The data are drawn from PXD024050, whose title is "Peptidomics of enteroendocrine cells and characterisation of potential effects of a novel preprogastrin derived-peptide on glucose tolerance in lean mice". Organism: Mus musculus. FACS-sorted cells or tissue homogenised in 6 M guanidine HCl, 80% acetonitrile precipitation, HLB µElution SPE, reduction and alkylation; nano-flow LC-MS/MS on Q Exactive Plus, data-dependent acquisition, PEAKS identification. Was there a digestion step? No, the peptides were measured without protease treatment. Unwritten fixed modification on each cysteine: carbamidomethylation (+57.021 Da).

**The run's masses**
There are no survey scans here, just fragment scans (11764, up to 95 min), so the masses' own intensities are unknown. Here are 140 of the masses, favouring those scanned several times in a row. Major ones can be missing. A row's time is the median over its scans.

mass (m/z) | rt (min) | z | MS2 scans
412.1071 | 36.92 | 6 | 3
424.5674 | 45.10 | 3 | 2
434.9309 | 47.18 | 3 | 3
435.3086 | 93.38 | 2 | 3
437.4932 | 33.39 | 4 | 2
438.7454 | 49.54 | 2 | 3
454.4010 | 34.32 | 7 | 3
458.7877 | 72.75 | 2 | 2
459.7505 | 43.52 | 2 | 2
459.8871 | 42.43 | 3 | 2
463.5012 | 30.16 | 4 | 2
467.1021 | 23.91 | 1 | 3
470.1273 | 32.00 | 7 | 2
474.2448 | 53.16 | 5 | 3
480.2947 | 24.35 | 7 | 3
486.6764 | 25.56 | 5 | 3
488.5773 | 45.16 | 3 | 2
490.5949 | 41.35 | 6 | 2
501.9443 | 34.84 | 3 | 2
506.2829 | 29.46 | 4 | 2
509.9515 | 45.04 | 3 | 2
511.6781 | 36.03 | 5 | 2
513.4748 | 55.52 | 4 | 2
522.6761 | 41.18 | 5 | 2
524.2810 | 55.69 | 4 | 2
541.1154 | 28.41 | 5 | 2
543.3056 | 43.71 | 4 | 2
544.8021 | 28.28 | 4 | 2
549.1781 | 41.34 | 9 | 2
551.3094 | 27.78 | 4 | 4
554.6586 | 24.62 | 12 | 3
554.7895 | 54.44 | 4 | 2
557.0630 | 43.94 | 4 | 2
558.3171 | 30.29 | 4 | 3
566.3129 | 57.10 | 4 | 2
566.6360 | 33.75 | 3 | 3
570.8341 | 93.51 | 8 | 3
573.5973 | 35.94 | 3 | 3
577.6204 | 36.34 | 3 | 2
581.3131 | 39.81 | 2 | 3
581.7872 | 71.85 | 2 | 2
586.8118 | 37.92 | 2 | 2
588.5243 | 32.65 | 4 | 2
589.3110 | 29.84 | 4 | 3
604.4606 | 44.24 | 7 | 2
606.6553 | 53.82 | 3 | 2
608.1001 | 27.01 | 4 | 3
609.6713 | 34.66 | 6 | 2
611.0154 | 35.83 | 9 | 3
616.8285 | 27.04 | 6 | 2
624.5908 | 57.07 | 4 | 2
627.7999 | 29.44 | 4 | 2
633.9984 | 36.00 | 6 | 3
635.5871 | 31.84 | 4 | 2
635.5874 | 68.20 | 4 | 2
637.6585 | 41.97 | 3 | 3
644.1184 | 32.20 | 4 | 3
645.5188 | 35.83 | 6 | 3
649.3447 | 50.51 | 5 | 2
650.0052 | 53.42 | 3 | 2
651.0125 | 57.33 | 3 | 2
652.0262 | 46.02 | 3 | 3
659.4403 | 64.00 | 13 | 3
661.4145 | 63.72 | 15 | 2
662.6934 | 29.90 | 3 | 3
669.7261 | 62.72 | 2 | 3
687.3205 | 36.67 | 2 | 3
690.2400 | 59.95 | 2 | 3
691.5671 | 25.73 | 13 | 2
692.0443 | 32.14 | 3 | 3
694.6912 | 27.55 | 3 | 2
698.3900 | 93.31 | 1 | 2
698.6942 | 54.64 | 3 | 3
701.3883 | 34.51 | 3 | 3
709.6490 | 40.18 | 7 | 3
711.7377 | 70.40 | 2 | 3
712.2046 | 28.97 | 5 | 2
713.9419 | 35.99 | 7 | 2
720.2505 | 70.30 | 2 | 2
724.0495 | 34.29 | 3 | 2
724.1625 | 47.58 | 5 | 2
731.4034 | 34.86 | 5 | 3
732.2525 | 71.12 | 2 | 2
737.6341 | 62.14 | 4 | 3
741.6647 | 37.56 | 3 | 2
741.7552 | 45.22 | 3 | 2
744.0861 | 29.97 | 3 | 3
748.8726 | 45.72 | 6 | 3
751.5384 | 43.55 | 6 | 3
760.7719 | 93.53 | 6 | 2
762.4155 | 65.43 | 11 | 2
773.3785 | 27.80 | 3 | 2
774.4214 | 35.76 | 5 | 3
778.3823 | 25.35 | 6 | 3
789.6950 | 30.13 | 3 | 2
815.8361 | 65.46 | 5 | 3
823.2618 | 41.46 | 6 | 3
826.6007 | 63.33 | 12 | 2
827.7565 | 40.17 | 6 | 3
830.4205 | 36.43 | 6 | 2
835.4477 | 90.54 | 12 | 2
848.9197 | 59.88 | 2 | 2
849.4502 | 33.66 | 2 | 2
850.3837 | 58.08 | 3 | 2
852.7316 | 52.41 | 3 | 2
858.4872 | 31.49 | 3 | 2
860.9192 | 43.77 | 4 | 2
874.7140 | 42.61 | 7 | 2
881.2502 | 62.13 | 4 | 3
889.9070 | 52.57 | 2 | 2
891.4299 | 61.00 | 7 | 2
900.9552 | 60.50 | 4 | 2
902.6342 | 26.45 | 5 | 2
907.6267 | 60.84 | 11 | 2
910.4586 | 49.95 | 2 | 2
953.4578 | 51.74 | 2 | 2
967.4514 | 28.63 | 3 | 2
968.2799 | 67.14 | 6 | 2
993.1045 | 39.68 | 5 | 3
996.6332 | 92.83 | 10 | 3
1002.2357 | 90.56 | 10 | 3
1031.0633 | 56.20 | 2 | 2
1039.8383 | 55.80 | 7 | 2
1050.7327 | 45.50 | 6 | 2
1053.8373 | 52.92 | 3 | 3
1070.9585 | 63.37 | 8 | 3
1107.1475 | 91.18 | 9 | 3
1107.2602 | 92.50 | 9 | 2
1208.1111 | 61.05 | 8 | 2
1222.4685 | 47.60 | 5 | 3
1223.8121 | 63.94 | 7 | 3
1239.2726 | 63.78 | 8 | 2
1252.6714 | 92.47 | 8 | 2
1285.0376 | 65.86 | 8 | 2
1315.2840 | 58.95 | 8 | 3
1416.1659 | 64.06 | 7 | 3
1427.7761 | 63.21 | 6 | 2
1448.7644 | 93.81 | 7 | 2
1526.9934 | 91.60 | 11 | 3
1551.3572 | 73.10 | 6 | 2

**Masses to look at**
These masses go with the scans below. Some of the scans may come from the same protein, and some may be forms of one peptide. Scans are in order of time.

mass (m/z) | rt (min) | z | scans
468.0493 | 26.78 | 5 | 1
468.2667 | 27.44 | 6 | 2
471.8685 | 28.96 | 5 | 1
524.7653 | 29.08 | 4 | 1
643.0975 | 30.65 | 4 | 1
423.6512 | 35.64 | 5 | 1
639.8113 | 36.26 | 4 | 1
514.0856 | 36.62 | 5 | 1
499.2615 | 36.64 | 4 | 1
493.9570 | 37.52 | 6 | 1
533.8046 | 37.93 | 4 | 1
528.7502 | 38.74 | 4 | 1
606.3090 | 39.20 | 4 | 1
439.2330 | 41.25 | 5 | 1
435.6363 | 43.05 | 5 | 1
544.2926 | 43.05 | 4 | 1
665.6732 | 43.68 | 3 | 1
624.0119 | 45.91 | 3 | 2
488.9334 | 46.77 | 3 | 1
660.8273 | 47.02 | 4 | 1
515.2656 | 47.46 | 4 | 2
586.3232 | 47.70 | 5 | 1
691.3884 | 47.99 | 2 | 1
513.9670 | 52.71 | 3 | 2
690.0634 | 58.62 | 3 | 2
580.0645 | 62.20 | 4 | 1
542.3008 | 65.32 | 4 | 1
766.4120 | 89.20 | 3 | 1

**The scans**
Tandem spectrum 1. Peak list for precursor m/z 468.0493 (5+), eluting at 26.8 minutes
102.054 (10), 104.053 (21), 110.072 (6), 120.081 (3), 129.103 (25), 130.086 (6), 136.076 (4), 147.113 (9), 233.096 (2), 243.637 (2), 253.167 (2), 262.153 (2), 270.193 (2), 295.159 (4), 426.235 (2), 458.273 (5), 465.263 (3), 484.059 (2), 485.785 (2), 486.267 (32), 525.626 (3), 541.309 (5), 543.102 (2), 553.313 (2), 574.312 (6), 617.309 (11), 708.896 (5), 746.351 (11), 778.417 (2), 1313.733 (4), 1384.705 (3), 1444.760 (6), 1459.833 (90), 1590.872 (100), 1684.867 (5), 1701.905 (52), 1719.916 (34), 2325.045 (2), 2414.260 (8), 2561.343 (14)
Peptide call: LRSEMEMGLRKETNSRATVK 90%
Source protein: Hexokinase-1 (Hk1, P17710)
Identified fragments: immonium E = 102.05 | immonium M = 104.05 | y1-18 = 129.10 | y1-17 = 130.09 | y1 = 147.11 | b4(2+) = 243.64 | b2-17 = 253.17 | b2 = 270.19 | a4 = 458.27 | b4 = 486.27 | b5 = 617.31 | b6 = 746.35 | y13 = 1459.83 | y14 = 1590.87 | y15-18 = 1701.91 | y15 = 1719.92

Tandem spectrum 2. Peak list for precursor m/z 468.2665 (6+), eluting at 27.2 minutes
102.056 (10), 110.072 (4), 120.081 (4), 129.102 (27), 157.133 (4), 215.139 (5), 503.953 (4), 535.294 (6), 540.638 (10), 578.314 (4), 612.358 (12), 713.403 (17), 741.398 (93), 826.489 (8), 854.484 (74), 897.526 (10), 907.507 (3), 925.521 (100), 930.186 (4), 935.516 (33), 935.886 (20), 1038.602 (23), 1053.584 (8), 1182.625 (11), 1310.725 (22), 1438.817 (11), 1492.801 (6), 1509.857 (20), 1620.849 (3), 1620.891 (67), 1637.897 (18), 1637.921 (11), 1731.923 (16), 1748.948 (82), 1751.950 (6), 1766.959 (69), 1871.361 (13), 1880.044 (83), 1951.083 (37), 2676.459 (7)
Peptide call: RRVAEELALEQAKKESEHQRRLK 99%
Source protein: MICOS complex subunit Mic19 (Chchd3, Q9CRB9)
Identified fragments: immonium E = 102.06 | immonium H = 110.07 | y1-18 = 129.10 | y12(3+) = 503.95 | b5 = 612.36 | a6 = 713.40 | b6 = 741.40 | a7 = 826.49 | b7 = 854.48 | a8 = 897.53 | b8-18 = 907.51 | b8 = 925.52 | b9 = 1038.60 | y8 = 1053.58 | y9 = 1182.63 | y10 = 1310.73 | y11 = 1438.82 | y12 = 1509.86 | y13-17 = 1620.89 | y13 = 1637.92 | y14-18 = 1748.95 | b15 = 1751.95 | y14 = 1766.96 | y15 = 1880.04 | y16 = 1951.08

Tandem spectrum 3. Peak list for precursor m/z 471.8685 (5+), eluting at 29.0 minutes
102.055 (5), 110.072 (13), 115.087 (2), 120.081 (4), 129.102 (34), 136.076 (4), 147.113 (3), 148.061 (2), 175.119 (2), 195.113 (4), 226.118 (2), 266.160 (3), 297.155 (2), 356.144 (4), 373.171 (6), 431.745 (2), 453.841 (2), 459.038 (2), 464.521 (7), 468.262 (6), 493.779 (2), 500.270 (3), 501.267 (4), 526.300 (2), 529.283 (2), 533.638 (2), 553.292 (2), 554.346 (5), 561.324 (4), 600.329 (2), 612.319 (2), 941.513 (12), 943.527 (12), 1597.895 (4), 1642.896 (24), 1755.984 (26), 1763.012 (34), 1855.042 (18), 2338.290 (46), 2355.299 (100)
Peptide call: HKTPEPVPRRTEITIVKPQE 90%
Source protein: Septin-9 (Septin9, Q80UG5)
Identified fragments: immonium E = 102.06 | immonium H = 110.07 | y1 = 148.06 | b2 = 266.16 | b5(2+) = 297.16 | y3-17 = 356.14 | y3 = 373.17 | parent-18(5+) = 468.26 | y4 = 501.27 | y5 = 600.33 | b14 = 1642.90 | b15 = 1755.98 | y15 = 1763.01 | b16 = 1855.04 | parent = 2355.30

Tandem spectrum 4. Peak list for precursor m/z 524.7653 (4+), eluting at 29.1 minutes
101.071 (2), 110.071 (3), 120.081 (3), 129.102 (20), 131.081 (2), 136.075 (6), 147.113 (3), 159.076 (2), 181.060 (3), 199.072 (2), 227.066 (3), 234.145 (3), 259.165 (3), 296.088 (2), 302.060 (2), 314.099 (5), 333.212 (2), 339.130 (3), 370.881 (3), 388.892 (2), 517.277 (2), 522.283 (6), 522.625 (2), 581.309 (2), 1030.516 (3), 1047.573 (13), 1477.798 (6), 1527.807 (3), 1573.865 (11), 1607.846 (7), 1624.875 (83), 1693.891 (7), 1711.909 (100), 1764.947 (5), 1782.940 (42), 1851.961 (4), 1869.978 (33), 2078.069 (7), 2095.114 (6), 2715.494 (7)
Peptide call: [Gln->pyro-Glu]-QDSASPIRNTHRGQVRGSF 90%
Source protein: Pyrethroid hydrolase Ces2a (Ces2a, Q8QZR3)
Identified fragments: immonium Q = 101.07 | immonium H = 110.07 | immonium F = 120.08 | internal SA-28 = 131.08 | internal SA = 159.08 | a2 = 199.07 | b2 = 227.07 | b3-18 = 296.09 | b3 = 314.10 | y9(2+) = 522.28 | y14-17 = 1607.85 | y14 = 1624.88 | y15-18 = 1693.89 | y15 = 1711.91 | y16-18 = 1764.95 | y16 = 1782.94 | y17-18 = 1851.96 | y17 = 1869.98

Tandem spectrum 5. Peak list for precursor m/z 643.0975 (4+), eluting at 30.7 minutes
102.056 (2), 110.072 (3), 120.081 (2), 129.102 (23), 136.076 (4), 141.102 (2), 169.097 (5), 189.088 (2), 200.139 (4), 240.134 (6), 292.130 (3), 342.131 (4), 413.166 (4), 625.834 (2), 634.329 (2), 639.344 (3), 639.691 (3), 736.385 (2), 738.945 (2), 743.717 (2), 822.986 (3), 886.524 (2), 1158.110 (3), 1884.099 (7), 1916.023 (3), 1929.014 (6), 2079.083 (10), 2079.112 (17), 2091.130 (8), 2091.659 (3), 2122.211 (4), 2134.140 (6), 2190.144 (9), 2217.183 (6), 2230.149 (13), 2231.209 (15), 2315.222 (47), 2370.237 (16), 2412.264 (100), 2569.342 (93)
Peptide call: KAKYQYGGLNSGRPVTPPRTANPP 20%; else AKYQYGGLNSGRPVTPPRTANPPK 5%
Identified fragments (first sequence): immonium Y = 136.08 | b2 = 200.14 | b12(2+) = 634.33 | y20 = 2079.08 | y22 = 2370.24

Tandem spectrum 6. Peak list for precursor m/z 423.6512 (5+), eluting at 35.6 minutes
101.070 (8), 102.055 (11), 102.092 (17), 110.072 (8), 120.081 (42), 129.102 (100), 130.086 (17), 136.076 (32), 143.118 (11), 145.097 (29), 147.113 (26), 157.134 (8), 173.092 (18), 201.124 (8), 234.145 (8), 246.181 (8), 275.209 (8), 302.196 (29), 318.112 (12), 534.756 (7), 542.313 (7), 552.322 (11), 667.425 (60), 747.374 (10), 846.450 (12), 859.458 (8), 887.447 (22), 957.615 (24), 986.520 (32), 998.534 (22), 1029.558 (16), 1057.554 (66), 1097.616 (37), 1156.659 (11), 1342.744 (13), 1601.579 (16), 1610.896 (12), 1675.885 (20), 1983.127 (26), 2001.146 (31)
Peptide call: LAKIQKPTLDKPSAETFVK 60%
Source protein: Very-long-chain 3-oxoacyl-CoA reductase (Hsd17b12, O70503), if the peptide is right
Identified fragments: immonium Q = 101.07 | immonium E = 102.06 | immonium F = 120.08 | y1-18 = 129.10 | y1-17 = 130.09 | y1 = 147.11 | a2 = 157.13 | y2 = 246.18 | b12(2+) = 667.43 | y18-18 = 1983.13 | y18 = 2001.15

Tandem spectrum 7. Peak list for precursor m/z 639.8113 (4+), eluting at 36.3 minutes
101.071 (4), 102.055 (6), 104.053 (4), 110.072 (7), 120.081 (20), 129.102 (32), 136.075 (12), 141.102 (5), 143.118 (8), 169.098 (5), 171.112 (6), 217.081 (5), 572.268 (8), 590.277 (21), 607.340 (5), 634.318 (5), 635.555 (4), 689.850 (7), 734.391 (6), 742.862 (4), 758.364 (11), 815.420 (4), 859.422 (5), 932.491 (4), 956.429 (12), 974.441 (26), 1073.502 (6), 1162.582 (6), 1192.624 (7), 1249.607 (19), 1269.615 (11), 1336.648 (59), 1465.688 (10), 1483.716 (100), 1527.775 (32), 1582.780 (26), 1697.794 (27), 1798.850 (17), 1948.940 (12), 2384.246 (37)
Peptide call: KGSSETPATDVFSSTEEGEKRWK 90%
Source protein: 26S proteasome non-ATPase regulatory subunit 12 (Psmd12, Q9D8W5)
Identified fragments: immonium E = 102.06 | immonium F = 120.08 | y1-18 = 129.10 | b2-17 = 169.10 | internal SE = 217.08 | b6-18 = 572.27 | b6 = 590.28 | parent-17(4+) = 635.56 | b8 = 758.36 | b9 = 859.42 | y7 = 932.49 | b10-18 = 956.43 | b10 = 974.44 | b11 = 1073.50 | y9 = 1162.58 | y10 = 1249.61 | y11 = 1336.65 | y12-18 = 1465.69 | y12 = 1483.72 | y13 = 1582.78 | y14 = 1697.79 | y15 = 1798.85 | y17-18 = 1948.94

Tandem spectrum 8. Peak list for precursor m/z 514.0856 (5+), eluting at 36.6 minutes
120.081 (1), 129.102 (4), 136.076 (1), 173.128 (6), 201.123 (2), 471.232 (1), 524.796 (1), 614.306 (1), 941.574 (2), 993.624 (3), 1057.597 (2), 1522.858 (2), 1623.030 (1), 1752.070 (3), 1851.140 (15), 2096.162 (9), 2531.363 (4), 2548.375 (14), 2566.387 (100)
Peptide call: QARDLERERAAANEQLTRAVLR 60%
Source protein: MICOS complex subunit Mic19 (Chchd3, Q9CRB9), if the peptide is right
Identified fragments: b4 = 471.23 | y18 = 2096.16 | parent = 2566.39

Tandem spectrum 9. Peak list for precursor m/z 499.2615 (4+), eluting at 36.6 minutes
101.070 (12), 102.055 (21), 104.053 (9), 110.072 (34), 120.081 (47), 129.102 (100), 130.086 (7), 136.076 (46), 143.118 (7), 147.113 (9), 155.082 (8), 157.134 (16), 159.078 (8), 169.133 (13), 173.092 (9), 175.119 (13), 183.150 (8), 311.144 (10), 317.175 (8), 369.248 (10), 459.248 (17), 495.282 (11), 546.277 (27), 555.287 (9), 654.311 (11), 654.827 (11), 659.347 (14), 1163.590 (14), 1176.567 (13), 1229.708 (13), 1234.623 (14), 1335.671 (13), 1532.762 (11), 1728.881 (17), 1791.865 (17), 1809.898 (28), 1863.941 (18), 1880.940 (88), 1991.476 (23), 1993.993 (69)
Peptide call: LAEQHRQIEETLSHFR 90%
Source protein: Hexokinase-1 (Hk1, P17710)
Identified fragments: immonium Q = 101.07 | immonium E = 102.06 | immonium H = 110.07 | immonium F = 120.08 | a2 = 157.13 | y1 = 175.12 | y3 = 459.25 | y4 = 546.28 | b10 = 1234.62 | b11 = 1335.67 | y14-18 = 1791.87 | y14 = 1809.90 | y15-17 = 1863.94 | y15 = 1880.94

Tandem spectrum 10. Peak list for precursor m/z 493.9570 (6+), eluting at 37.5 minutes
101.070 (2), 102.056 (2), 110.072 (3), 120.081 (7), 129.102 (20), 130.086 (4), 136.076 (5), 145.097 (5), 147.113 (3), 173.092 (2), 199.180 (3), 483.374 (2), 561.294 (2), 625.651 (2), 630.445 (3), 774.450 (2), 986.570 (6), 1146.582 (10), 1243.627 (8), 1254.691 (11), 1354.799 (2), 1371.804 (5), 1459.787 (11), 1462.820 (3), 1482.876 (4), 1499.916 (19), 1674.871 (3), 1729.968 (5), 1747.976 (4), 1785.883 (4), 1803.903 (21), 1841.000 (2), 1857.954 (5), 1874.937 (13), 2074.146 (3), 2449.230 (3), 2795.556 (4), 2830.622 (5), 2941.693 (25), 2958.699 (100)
Peptide call: IRKLFNLSKEDDVRQYVVRKPLNK 60%
Source protein: Small ribosomal subunit protein eS6 (Rps6, P62754), if the peptide is right
Identified fragments: immonium Q = 101.07 | immonium E = 102.06 | immonium F = 120.08 | y1-18 = 129.10 | y1-17 = 130.09 | immonium Y = 136.08 | y1 = 147.11 | b12 = 1459.79 | y12 = 1499.92 | y14 = 1729.97 | y15-18 = 1841.00 | y17 = 2074.15 | b23-17 = 2795.56 | parent = 2958.70

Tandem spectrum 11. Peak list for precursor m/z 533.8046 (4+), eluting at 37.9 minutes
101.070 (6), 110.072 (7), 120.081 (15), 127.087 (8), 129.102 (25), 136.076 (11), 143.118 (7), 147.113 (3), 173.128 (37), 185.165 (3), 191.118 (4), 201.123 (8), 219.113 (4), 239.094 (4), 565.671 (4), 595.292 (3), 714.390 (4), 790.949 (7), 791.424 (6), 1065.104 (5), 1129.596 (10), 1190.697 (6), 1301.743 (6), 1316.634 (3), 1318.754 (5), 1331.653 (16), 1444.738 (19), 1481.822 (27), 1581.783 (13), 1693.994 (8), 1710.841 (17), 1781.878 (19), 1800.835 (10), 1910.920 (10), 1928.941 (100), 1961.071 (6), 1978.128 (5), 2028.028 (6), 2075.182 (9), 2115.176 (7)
Peptide call: GPNGLLVYQGKGKFAIRADK 90%
Source protein: NADH-cytochrome b5 reductase 3 (Cyb5r3, Q9DCN2)
Identified fragments: immonium Q = 101.07 | immonium F = 120.08 | a2 = 127.09 | y1-18 = 129.10 | immonium Y = 136.08 | y1 = 147.11 | y14(2+) = 790.95 | y11 = 1190.70 | y12-17 = 1301.74 | y12 = 1318.75 | y13 = 1481.82 | y15 = 1693.99 | y18-17 = 1961.07 | y18 = 1978.13 | y19 = 2075.18

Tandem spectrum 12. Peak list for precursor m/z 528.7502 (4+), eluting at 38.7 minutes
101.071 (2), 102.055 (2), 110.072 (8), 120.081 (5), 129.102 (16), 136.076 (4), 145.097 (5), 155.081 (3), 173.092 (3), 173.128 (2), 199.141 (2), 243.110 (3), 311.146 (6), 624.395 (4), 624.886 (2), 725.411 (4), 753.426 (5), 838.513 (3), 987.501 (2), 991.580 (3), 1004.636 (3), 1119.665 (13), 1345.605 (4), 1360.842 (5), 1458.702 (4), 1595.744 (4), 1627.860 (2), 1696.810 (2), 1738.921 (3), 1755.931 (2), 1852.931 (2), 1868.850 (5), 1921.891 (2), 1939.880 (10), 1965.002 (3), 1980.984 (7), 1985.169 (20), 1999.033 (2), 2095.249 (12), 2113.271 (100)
Peptide call: ATAGDTHLGGEDFDNRLVSH 90%
Source protein: Heat shock 70 kDa protein 1-like (Hspa1l, P16627) (or a close relative)
Identified fragments: immonium E = 102.06 | immonium H = 110.07 | immonium F = 120.08 | a2 = 145.10 | b2-18 = 155.08 | b2 = 173.09 | y2 = 243.11 | y6 = 725.41 | y8 = 987.50 | y12 = 1345.61 | y13 = 1458.70 | y14 = 1595.74 | y15 = 1696.81 | y17 = 1868.85 | y18-18 = 1921.89 | y18 = 1939.88

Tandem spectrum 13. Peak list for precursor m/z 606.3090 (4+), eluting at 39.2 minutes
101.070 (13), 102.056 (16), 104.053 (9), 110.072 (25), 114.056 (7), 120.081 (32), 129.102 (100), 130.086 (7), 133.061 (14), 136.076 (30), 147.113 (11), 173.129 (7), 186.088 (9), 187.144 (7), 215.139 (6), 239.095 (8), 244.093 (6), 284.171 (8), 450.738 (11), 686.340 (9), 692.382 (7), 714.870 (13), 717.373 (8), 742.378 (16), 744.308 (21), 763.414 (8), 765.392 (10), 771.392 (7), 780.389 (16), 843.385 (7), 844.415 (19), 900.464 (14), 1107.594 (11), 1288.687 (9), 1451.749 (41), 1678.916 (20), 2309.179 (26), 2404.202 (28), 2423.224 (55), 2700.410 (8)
Peptide call: [Acetyl]-AGQSDKDVKYYTLEEIQKHK 90%
Source protein: Cytochrome b5 (Cyb5a, P56395)
Identified fragments: immonium Q = 101.07 | immonium E = 102.06 | immonium H = 110.07 | b1 = 114.06 | y1-18 = 129.10 | y1-17 = 130.09 | immonium Y = 136.08 | y1 = 147.11 | y2 = 284.17 | y11-18(2+) = 717.37 | b7 = 744.31 | b8 = 843.39 | y10 = 1288.69 | y11 = 1451.75 | y13 = 1678.92 | y19 = 2309.18

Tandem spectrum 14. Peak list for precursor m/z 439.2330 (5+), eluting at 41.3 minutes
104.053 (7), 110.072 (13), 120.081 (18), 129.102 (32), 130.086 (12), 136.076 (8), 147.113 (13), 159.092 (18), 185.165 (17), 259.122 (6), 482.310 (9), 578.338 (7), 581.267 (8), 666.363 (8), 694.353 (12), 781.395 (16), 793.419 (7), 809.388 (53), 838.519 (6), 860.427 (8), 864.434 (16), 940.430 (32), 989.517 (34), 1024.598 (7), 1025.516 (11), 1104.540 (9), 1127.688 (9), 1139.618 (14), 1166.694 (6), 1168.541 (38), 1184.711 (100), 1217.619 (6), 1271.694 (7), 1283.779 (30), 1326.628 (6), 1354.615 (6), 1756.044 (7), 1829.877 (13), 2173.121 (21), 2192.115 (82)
Peptide call: RKEEEHMIDWVEKHVVK 90%
Source protein: ATP synthase peripheral stalk subunit b, mitochondrial (Atp5pb, Q9CQQ7)
Identified fragments: immonium M = 104.05 | immonium H = 110.07 | y1-18 = 129.10 | y1-17 = 130.09 | y1 = 147.11 | immonium W = 159.09 | y4 = 482.31 | a6 = 781.40 | b6 = 809.39 | y7 = 838.52 | b7 = 940.43 | y8 = 1024.60 | y9 = 1139.62 | b9 = 1168.54 | a10 = 1326.63 | b10 = 1354.62 | b14-18 = 1829.88 | parent = 2192.12

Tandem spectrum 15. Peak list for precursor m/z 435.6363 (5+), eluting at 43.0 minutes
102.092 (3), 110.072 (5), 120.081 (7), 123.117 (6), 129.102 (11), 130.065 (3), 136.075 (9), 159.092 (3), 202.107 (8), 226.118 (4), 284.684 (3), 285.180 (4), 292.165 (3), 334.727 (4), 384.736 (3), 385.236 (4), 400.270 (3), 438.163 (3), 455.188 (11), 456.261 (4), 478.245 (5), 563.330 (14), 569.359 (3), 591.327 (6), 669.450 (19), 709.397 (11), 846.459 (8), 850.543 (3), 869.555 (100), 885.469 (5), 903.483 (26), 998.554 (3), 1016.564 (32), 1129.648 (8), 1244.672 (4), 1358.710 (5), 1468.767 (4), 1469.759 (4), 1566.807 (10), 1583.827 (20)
Peptide call: YKWIPQNDLLGHSKTRAF 99%
Source protein: UDP-glucuronosyltransferase (Ugt2b34, Q8K154)
Identified fragments: immonium H = 110.07 | immonium F = 120.08 | immonium Y = 136.08 | immonium W = 159.09 | internal PQ = 226.12 | b2 = 292.17 | internal PQND = 455.19 | b3 = 478.25 | a4 = 563.33 | b4 = 591.33 | y6 = 709.40 | y7 = 846.46 | y8-18 = 885.47 | y8 = 903.48 | y9-18 = 998.55 | y9 = 1016.56 | y10 = 1129.65 | y11 = 1244.67 | y12 = 1358.71 | y13-18 = 1468.77 | y13-17 = 1469.76 | y14-17 = 1566.81 | y14 = 1583.83

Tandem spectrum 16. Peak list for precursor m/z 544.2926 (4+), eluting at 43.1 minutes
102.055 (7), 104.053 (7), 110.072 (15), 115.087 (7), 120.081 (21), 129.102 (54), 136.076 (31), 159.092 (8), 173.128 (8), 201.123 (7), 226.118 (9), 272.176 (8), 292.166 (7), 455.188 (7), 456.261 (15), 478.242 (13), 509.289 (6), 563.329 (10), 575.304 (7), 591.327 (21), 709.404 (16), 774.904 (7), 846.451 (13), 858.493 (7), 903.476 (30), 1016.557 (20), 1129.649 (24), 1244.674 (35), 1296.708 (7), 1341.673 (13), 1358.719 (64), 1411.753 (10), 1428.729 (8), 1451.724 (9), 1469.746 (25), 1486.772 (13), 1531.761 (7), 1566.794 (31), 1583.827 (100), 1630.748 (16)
Same neutral mass as scan 15, at another charge and at about the same time. Recurring here: scan 15's y6, y7, y8, y9, y10, y11, y12 and y14.
Peptide call: YKWIPQNDLLGHSKTRAF 98%
Source protein: UDP-glucuronosyltransferase (Ugt2b34, Q8K154)
Identified fragments: immonium H = 110.07 | immonium F = 120.08 | immonium Y = 136.08 | immonium W = 159.09 | internal PQ = 226.12 | b2 = 292.17 | internal PQND = 455.19 | b3 = 478.24 | a4 = 563.33 | b4 = 591.33 | y6 = 709.40 | y7 = 846.45 | y8 = 903.48 | y9 = 1016.56 | y10 = 1129.65 | y11 = 1244.67 | y12-17 = 1341.67 | y12 = 1358.72 | y13-17 = 1469.75 | y13 = 1486.77 | y14-17 = 1566.79 | y14 = 1583.83

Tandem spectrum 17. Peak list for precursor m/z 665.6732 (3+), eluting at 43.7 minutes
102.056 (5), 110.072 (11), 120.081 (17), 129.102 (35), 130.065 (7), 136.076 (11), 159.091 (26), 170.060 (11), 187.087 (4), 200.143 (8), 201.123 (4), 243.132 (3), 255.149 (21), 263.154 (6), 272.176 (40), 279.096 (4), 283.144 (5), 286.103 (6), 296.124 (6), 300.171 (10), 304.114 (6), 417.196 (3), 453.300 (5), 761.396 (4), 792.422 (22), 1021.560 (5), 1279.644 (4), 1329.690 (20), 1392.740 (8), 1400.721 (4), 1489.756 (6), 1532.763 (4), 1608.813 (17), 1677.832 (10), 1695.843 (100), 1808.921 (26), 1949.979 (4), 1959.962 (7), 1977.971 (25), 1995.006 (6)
Peptide call: WLSSEIEETKPAKTVNY 99%
Source protein: NADH dehydrogenase [ubiquinone] 1 alpha subcomplex subunit 9, mitochondrial (Ndufa9, Q9DC69)
Identified fragments: immonium E = 102.06 | immonium Y = 136.08 | immonium W = 159.09 | internal LS = 201.12 | internal EI = 243.13 | a2 = 272.18 | y2-17 = 279.10 | internal SSE-18 = 286.10 | y2 = 296.12 | b2 = 300.17 | internal SSE = 304.11 | internal LSSE = 417.20 | y13(2+) = 761.40 | y7 = 792.42 | y9 = 1021.56 | y11 = 1279.64 | y12 = 1392.74 | y14 = 1608.81 | y15-18 = 1677.83 | y15 = 1695.84 | y16 = 1808.92 | parent = 1995.01

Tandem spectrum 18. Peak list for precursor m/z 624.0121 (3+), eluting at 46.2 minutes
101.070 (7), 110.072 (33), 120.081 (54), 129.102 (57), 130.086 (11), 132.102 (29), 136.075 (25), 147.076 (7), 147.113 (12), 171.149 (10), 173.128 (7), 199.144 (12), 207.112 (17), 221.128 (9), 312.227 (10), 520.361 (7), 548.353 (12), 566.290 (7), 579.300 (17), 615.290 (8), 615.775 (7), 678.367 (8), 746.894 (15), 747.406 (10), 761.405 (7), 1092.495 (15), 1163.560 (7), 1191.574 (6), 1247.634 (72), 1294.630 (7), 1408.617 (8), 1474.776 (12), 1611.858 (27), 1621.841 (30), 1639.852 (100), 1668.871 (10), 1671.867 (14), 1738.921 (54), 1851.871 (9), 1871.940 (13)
Peptide call: VVLVHPGGGSTSRASSFVL 90%
Source protein: Dolichyl-diphosphooligosaccharide--protein glycosyltransferase subunit 1 (Rpn1, Q91YQ5)
Identified fragments: immonium H = 110.07 | immonium F = 120.08 | y1 = 132.10 | a2 = 171.15 | b2 = 199.14 | b3 = 312.23 | a5 = 520.36 | b5 = 548.35 | b16(2+) = 746.89 | b16-18 = 1474.78 | a17 = 1611.86 | b17-18 = 1621.84 | b17 = 1639.85 | y17 = 1671.87 | b18 = 1738.92

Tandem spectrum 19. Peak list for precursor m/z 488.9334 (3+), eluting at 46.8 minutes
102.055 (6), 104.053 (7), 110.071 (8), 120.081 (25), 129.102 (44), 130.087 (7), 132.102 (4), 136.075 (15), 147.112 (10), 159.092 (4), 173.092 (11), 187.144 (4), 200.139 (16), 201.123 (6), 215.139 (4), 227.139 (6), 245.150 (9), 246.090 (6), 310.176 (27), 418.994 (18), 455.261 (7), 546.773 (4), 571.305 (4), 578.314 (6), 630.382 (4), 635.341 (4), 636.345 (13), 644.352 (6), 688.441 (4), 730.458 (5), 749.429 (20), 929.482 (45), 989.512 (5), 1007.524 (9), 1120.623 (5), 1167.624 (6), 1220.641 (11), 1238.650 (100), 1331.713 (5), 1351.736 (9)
Peptide call: [Acetyl]-ALPFRKDLGDYK 90%
Source protein: Tropomodulin-3 (Tmod3, Q9JHJ0)
Identified fragments: immonium F = 120.08 | y1-18 = 129.10 | y1-17 = 130.09 | immonium Y = 136.08 | y1 = 147.11 | b2 = 227.14 | y2 = 310.18 | y9(2+) = 571.31 | b10(2+) = 578.31 | internal PFRKD = 644.35 | y10-18 = 1220.64 | y10 = 1238.65 | y11 = 1351.74

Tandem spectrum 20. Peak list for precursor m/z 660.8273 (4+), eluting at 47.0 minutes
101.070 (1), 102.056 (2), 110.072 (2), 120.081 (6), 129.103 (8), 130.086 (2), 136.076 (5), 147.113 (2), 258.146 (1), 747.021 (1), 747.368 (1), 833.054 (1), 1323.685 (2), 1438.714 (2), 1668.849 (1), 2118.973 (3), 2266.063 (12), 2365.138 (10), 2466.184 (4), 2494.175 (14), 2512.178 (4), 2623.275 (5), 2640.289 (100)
Peptide call: RLFYSTFATDDRREGMTAFVEK 90%
Source protein: Enoyl-CoA hydratase, mitochondrial (Echs1, Q8BH95)
Identified fragments: immonium E = 102.06 | immonium F = 120.08 | y1-18 = 129.10 | y1-17 = 130.09 | immonium Y = 136.08 | y1 = 147.11 | y2-18 = 258.15 | y11 = 1323.69 | y12 = 1438.71 | b18 = 2118.97 | b19 = 2266.06 | b20 = 2365.14 | y21-18 = 2466.18 | b21 = 2494.18 | parent = 2640.29

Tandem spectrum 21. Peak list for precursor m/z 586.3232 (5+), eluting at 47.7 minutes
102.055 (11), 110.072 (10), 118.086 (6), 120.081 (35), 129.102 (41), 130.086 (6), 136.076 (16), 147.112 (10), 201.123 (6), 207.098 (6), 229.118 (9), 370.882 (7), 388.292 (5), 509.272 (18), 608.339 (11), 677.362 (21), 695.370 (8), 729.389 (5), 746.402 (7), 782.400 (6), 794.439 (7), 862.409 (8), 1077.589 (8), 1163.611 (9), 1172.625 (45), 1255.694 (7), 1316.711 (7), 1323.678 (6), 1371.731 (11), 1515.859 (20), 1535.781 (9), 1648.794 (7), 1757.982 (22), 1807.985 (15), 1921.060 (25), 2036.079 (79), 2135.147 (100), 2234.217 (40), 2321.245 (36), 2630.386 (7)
Peptide call: no confident match

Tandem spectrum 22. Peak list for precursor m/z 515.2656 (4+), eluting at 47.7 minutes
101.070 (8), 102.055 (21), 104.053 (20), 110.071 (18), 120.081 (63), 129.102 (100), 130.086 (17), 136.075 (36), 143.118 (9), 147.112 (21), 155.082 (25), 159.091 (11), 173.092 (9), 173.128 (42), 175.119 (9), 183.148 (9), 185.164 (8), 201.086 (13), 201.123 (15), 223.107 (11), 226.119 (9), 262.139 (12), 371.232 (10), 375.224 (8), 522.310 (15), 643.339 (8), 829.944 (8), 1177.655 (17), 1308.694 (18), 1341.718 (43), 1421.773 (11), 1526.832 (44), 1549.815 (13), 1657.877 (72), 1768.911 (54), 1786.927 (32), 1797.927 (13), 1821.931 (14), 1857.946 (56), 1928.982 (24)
Peptide call: unidentified

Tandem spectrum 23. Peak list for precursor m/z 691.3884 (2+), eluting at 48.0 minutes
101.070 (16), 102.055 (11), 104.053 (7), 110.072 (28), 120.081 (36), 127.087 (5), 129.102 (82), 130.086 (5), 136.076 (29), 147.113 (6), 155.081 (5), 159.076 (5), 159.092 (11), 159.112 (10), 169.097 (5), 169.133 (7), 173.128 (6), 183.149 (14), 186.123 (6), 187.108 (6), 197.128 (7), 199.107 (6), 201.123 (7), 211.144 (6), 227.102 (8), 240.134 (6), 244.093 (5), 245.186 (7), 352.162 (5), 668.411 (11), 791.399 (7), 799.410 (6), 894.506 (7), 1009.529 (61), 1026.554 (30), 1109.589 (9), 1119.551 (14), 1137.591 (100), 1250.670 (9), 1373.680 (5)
Peptide call: PILRSTPEDQIL 99%
Source protein: Malectin (Mlec, Q6ZQI3)
Identified fragments: immonium Q = 101.07 | immonium E = 102.06 | a2 = 183.15 | b2 = 211.14 | y2 = 245.19 | b6 = 668.41 | b8 = 894.51 | b9 = 1009.53 | a10 = 1109.59 | b10 = 1137.59 | b11 = 1250.67

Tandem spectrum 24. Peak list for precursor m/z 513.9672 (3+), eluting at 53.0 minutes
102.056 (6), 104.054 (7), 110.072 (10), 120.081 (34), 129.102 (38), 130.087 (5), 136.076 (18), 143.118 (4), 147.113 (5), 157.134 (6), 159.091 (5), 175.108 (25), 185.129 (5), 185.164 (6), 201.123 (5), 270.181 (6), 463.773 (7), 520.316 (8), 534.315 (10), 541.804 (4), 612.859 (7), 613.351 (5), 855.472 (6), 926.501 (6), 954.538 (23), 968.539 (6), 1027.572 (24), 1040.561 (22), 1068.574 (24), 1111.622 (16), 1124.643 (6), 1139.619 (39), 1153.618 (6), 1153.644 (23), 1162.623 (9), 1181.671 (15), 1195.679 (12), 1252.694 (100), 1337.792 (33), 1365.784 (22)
Peptide call: DRKEVLGGVIAGGLVG 90%
Source protein: Syndecan-1 (Sdc1, P18828)
Identified fragments: immonium E = 102.06 | y2 = 175.11 | y3-18 = 270.18 | b10(2+) = 534.32 | b8 = 855.47 | b9 = 954.54 | b12 = 1195.68 | b13 = 1252.69 | a14 = 1337.79 | b14 = 1365.78

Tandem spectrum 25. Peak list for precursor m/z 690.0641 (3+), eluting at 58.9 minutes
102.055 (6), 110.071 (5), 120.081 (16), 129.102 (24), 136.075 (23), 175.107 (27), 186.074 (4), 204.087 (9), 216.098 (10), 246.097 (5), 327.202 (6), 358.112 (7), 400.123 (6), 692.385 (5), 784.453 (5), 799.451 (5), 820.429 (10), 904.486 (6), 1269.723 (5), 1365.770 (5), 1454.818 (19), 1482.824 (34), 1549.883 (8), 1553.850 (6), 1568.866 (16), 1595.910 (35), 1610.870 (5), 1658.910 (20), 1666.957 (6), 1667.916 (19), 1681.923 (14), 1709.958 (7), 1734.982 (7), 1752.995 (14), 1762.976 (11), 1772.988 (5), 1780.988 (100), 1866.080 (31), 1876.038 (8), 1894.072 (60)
Against scan 24, the neutral mass is about 528.29 Da heavier. Recurring here: scan 24's y2. Moved by the same mass: that scan's b9 to 1482.82 (b14 here), b13 to 1780.99 (b18 here), b14 to 1894.07 (b19 here).
Peptide call: SQSLLDRKEVLGGVIAGGLVG 90%
Source protein: Syndecan-1 (Sdc1, P18828)
Identified fragments: immonium E = 102.06 | y2 = 175.11 | b2 = 216.10 | y4-18 = 327.20 | b13(2+) = 692.39 | b11 = 1269.72 | b14 = 1482.82 | b15 = 1595.91 | b16 = 1666.96 | a18 = 1753.00 | b18-18 = 1762.98 | b18 = 1780.99 | a19 = 1866.08 | b19 = 1894.07

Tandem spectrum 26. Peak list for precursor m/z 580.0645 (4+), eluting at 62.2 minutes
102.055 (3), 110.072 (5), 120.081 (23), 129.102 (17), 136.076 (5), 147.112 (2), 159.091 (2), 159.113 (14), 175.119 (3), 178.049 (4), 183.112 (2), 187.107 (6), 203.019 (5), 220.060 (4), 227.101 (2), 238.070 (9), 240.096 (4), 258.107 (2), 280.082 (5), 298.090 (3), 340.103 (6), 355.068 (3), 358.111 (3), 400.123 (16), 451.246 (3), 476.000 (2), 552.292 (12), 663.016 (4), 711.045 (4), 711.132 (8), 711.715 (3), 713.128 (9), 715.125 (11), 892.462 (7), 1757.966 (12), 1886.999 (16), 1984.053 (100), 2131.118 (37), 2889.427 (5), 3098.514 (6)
Peptide call: SVFPEAIIIRPSDIFGREDR 90%
Source protein: NADH dehydrogenase [ubiquinone] 1 alpha subcomplex subunit 9, mitochondrial (Ndufa9, Q9DC69)
Identified fragments: immonium E = 102.06 | immonium F = 120.08 | a2 = 159.11 | y1 = 175.12 | b2 = 187.11 | internal PE = 227.10 | y18(3+) = 711.05 | y7 = 892.46 | y15 = 1757.97 | y16 = 1887.00 | y17 = 1984.05 | y18 = 2131.12

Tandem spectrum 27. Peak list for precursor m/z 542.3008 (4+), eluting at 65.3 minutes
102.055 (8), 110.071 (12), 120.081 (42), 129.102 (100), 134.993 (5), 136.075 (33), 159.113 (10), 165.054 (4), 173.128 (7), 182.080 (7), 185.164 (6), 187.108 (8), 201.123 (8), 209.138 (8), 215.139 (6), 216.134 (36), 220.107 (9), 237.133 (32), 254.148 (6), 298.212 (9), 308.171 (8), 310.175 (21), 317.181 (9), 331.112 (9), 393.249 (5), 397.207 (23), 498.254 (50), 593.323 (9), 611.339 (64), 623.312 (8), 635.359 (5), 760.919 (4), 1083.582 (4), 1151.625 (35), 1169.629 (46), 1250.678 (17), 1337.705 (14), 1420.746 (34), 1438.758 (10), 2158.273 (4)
Peptide call: VHASLDKFLASVSTVLTSKY 45%; else VHASLDKFIASVSTVLTSKY 45%
Source protein: Hemoglobin subunit alpha (Hba, P01942) (or a close relative)
Identified fragments (first sequence): immonium H = 110.07 | immonium F = 120.08 | immonium Y = 136.08 | internal SV-28 = 159.11 | internal SL-28 = 173.13 | y1 = 182.08 | internal SV = 187.11 | internal SL = 201.12 | a2 = 209.14 | internal LT = 215.14 | internal SK = 216.13 | b2 = 237.13 | b3 = 308.17 | y2 = 310.18 | internal TSK = 317.18 | y3 = 397.21 | y4 = 498.25 | y5-18 = 593.32 | y5 = 611.34 | b6 = 623.31 | parent(2+) = 1083.58 | b11-18 = 1151.63 | b11 = 1169.63 | b12-18 = 1250.68 | b13-18 = 1337.71 | b14-18 = 1438.76

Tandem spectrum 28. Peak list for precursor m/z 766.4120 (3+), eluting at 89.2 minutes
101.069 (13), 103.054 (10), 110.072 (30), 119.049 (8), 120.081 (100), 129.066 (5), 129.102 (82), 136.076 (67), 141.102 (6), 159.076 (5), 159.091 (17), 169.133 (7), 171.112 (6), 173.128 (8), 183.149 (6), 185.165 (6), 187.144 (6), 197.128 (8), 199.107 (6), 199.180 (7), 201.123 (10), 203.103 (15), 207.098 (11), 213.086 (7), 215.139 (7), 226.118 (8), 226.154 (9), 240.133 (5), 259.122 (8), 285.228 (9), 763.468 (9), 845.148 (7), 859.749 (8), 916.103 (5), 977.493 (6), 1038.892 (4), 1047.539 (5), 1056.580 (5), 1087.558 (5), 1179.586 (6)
Peptide call: no reliable match

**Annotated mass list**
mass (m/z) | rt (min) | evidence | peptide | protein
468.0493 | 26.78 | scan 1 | LRSEMEMGLRKETNSRATVK | Hk1
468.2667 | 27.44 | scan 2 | RRVAEELALEQAKKESEHQRRLK | Chchd3
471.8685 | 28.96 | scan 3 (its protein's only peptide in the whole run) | HKTPEPVPRRTEITIVKPQE | Septin9 (rests on one peptide)
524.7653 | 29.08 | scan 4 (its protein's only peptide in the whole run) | [Gln->pyro-Glu]-QDSASPIRNTHRGQVRGSF | Ces2a (rests on one peptide)
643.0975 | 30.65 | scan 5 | KAKYQYGGLNSGRPVTPPRTANPP (only a guess) | -
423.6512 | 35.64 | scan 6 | LAKIQKPTLDKPSAETFVK (uncertain) | Hsd17b12, if the peptide is right
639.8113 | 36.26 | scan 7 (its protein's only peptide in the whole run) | KGSSETPATDVFSSTEEGEKRWK | Psmd12 (rests on one peptide)
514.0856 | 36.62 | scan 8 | QARDLERERAAANEQLTRAVLR (uncertain) | Chchd3, if the peptide is right
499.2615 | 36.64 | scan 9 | LAEQHRQIEETLSHFR | Hk1
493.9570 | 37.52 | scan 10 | IRKLFNLSKEDDVRQYVVRKPLNK (uncertain) | Rps6, if the peptide is right
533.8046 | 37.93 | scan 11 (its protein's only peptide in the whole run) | GPNGLLVYQGKGKFAIRADK | Cyb5r3 (rests on one peptide)
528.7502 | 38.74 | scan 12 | ATAGDTHLGGEDFDNRLVSH | Hspa1l (or a close relative)
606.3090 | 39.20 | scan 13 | [Acetyl]-AGQSDKDVKYYTLEEIQKHK | Cyb5a
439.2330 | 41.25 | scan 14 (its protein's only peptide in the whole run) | RKEEEHMIDWVEKHVVK | Atp5pb (rests on one peptide)
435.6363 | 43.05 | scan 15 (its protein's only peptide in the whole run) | YKWIPQNDLLGHSKTRAF | Ugt2b34 (rests on one peptide)
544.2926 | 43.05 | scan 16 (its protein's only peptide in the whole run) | YKWIPQNDLLGHSKTRAF | Ugt2b34 (rests on one peptide)
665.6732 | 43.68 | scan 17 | WLSSEIEETKPAKTVNY | Ndufa9
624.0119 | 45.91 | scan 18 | VVLVHPGGGSTSRASSFVL | Rpn1
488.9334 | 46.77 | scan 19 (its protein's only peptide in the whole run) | [Acetyl]-ALPFRKDLGDYK | Tmod3 (rests on one peptide)
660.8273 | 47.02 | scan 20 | RLFYSTFATDDRREGMTAFVEK | Echs1
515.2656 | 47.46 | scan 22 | no label | -
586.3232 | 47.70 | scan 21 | no label | -
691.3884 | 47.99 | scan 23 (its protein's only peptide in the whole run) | PILRSTPEDQIL | Mlec (rests on one peptide)
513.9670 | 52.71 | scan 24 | DRKEVLGGVIAGGLVG | Sdc1
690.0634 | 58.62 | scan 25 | SQSLLDRKEVLGGVIAGGLVG | Sdc1
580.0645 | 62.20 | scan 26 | SVFPEAIIIRPSDIFGREDR | Ndufa9
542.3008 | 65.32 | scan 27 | VHASLDKFLASVSTVLTSKY (I or L uncertain) | Hba (or a close relative)
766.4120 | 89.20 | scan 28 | no label | -

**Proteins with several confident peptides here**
- Scans 1 and 9: 2 peptides of Hexokinase-1 (Hk1, P17710). These scans cover residues 519-534 and 547-566 of its 974 residues.
- Scans 17 and 26: 2 peptides of NADH dehydrogenase [ubiquinone] 1 alpha subcomplex subunit 9, mitochondrial (Ndufa9, Q9DC69). These scans cover residues 193-212 and 361-377 of its 377 residues.
- Scans 24 and 25: 2 peptides of Syndecan-1 (Sdc1, P18828). These scans cover residues 244-264 of its 311 residues.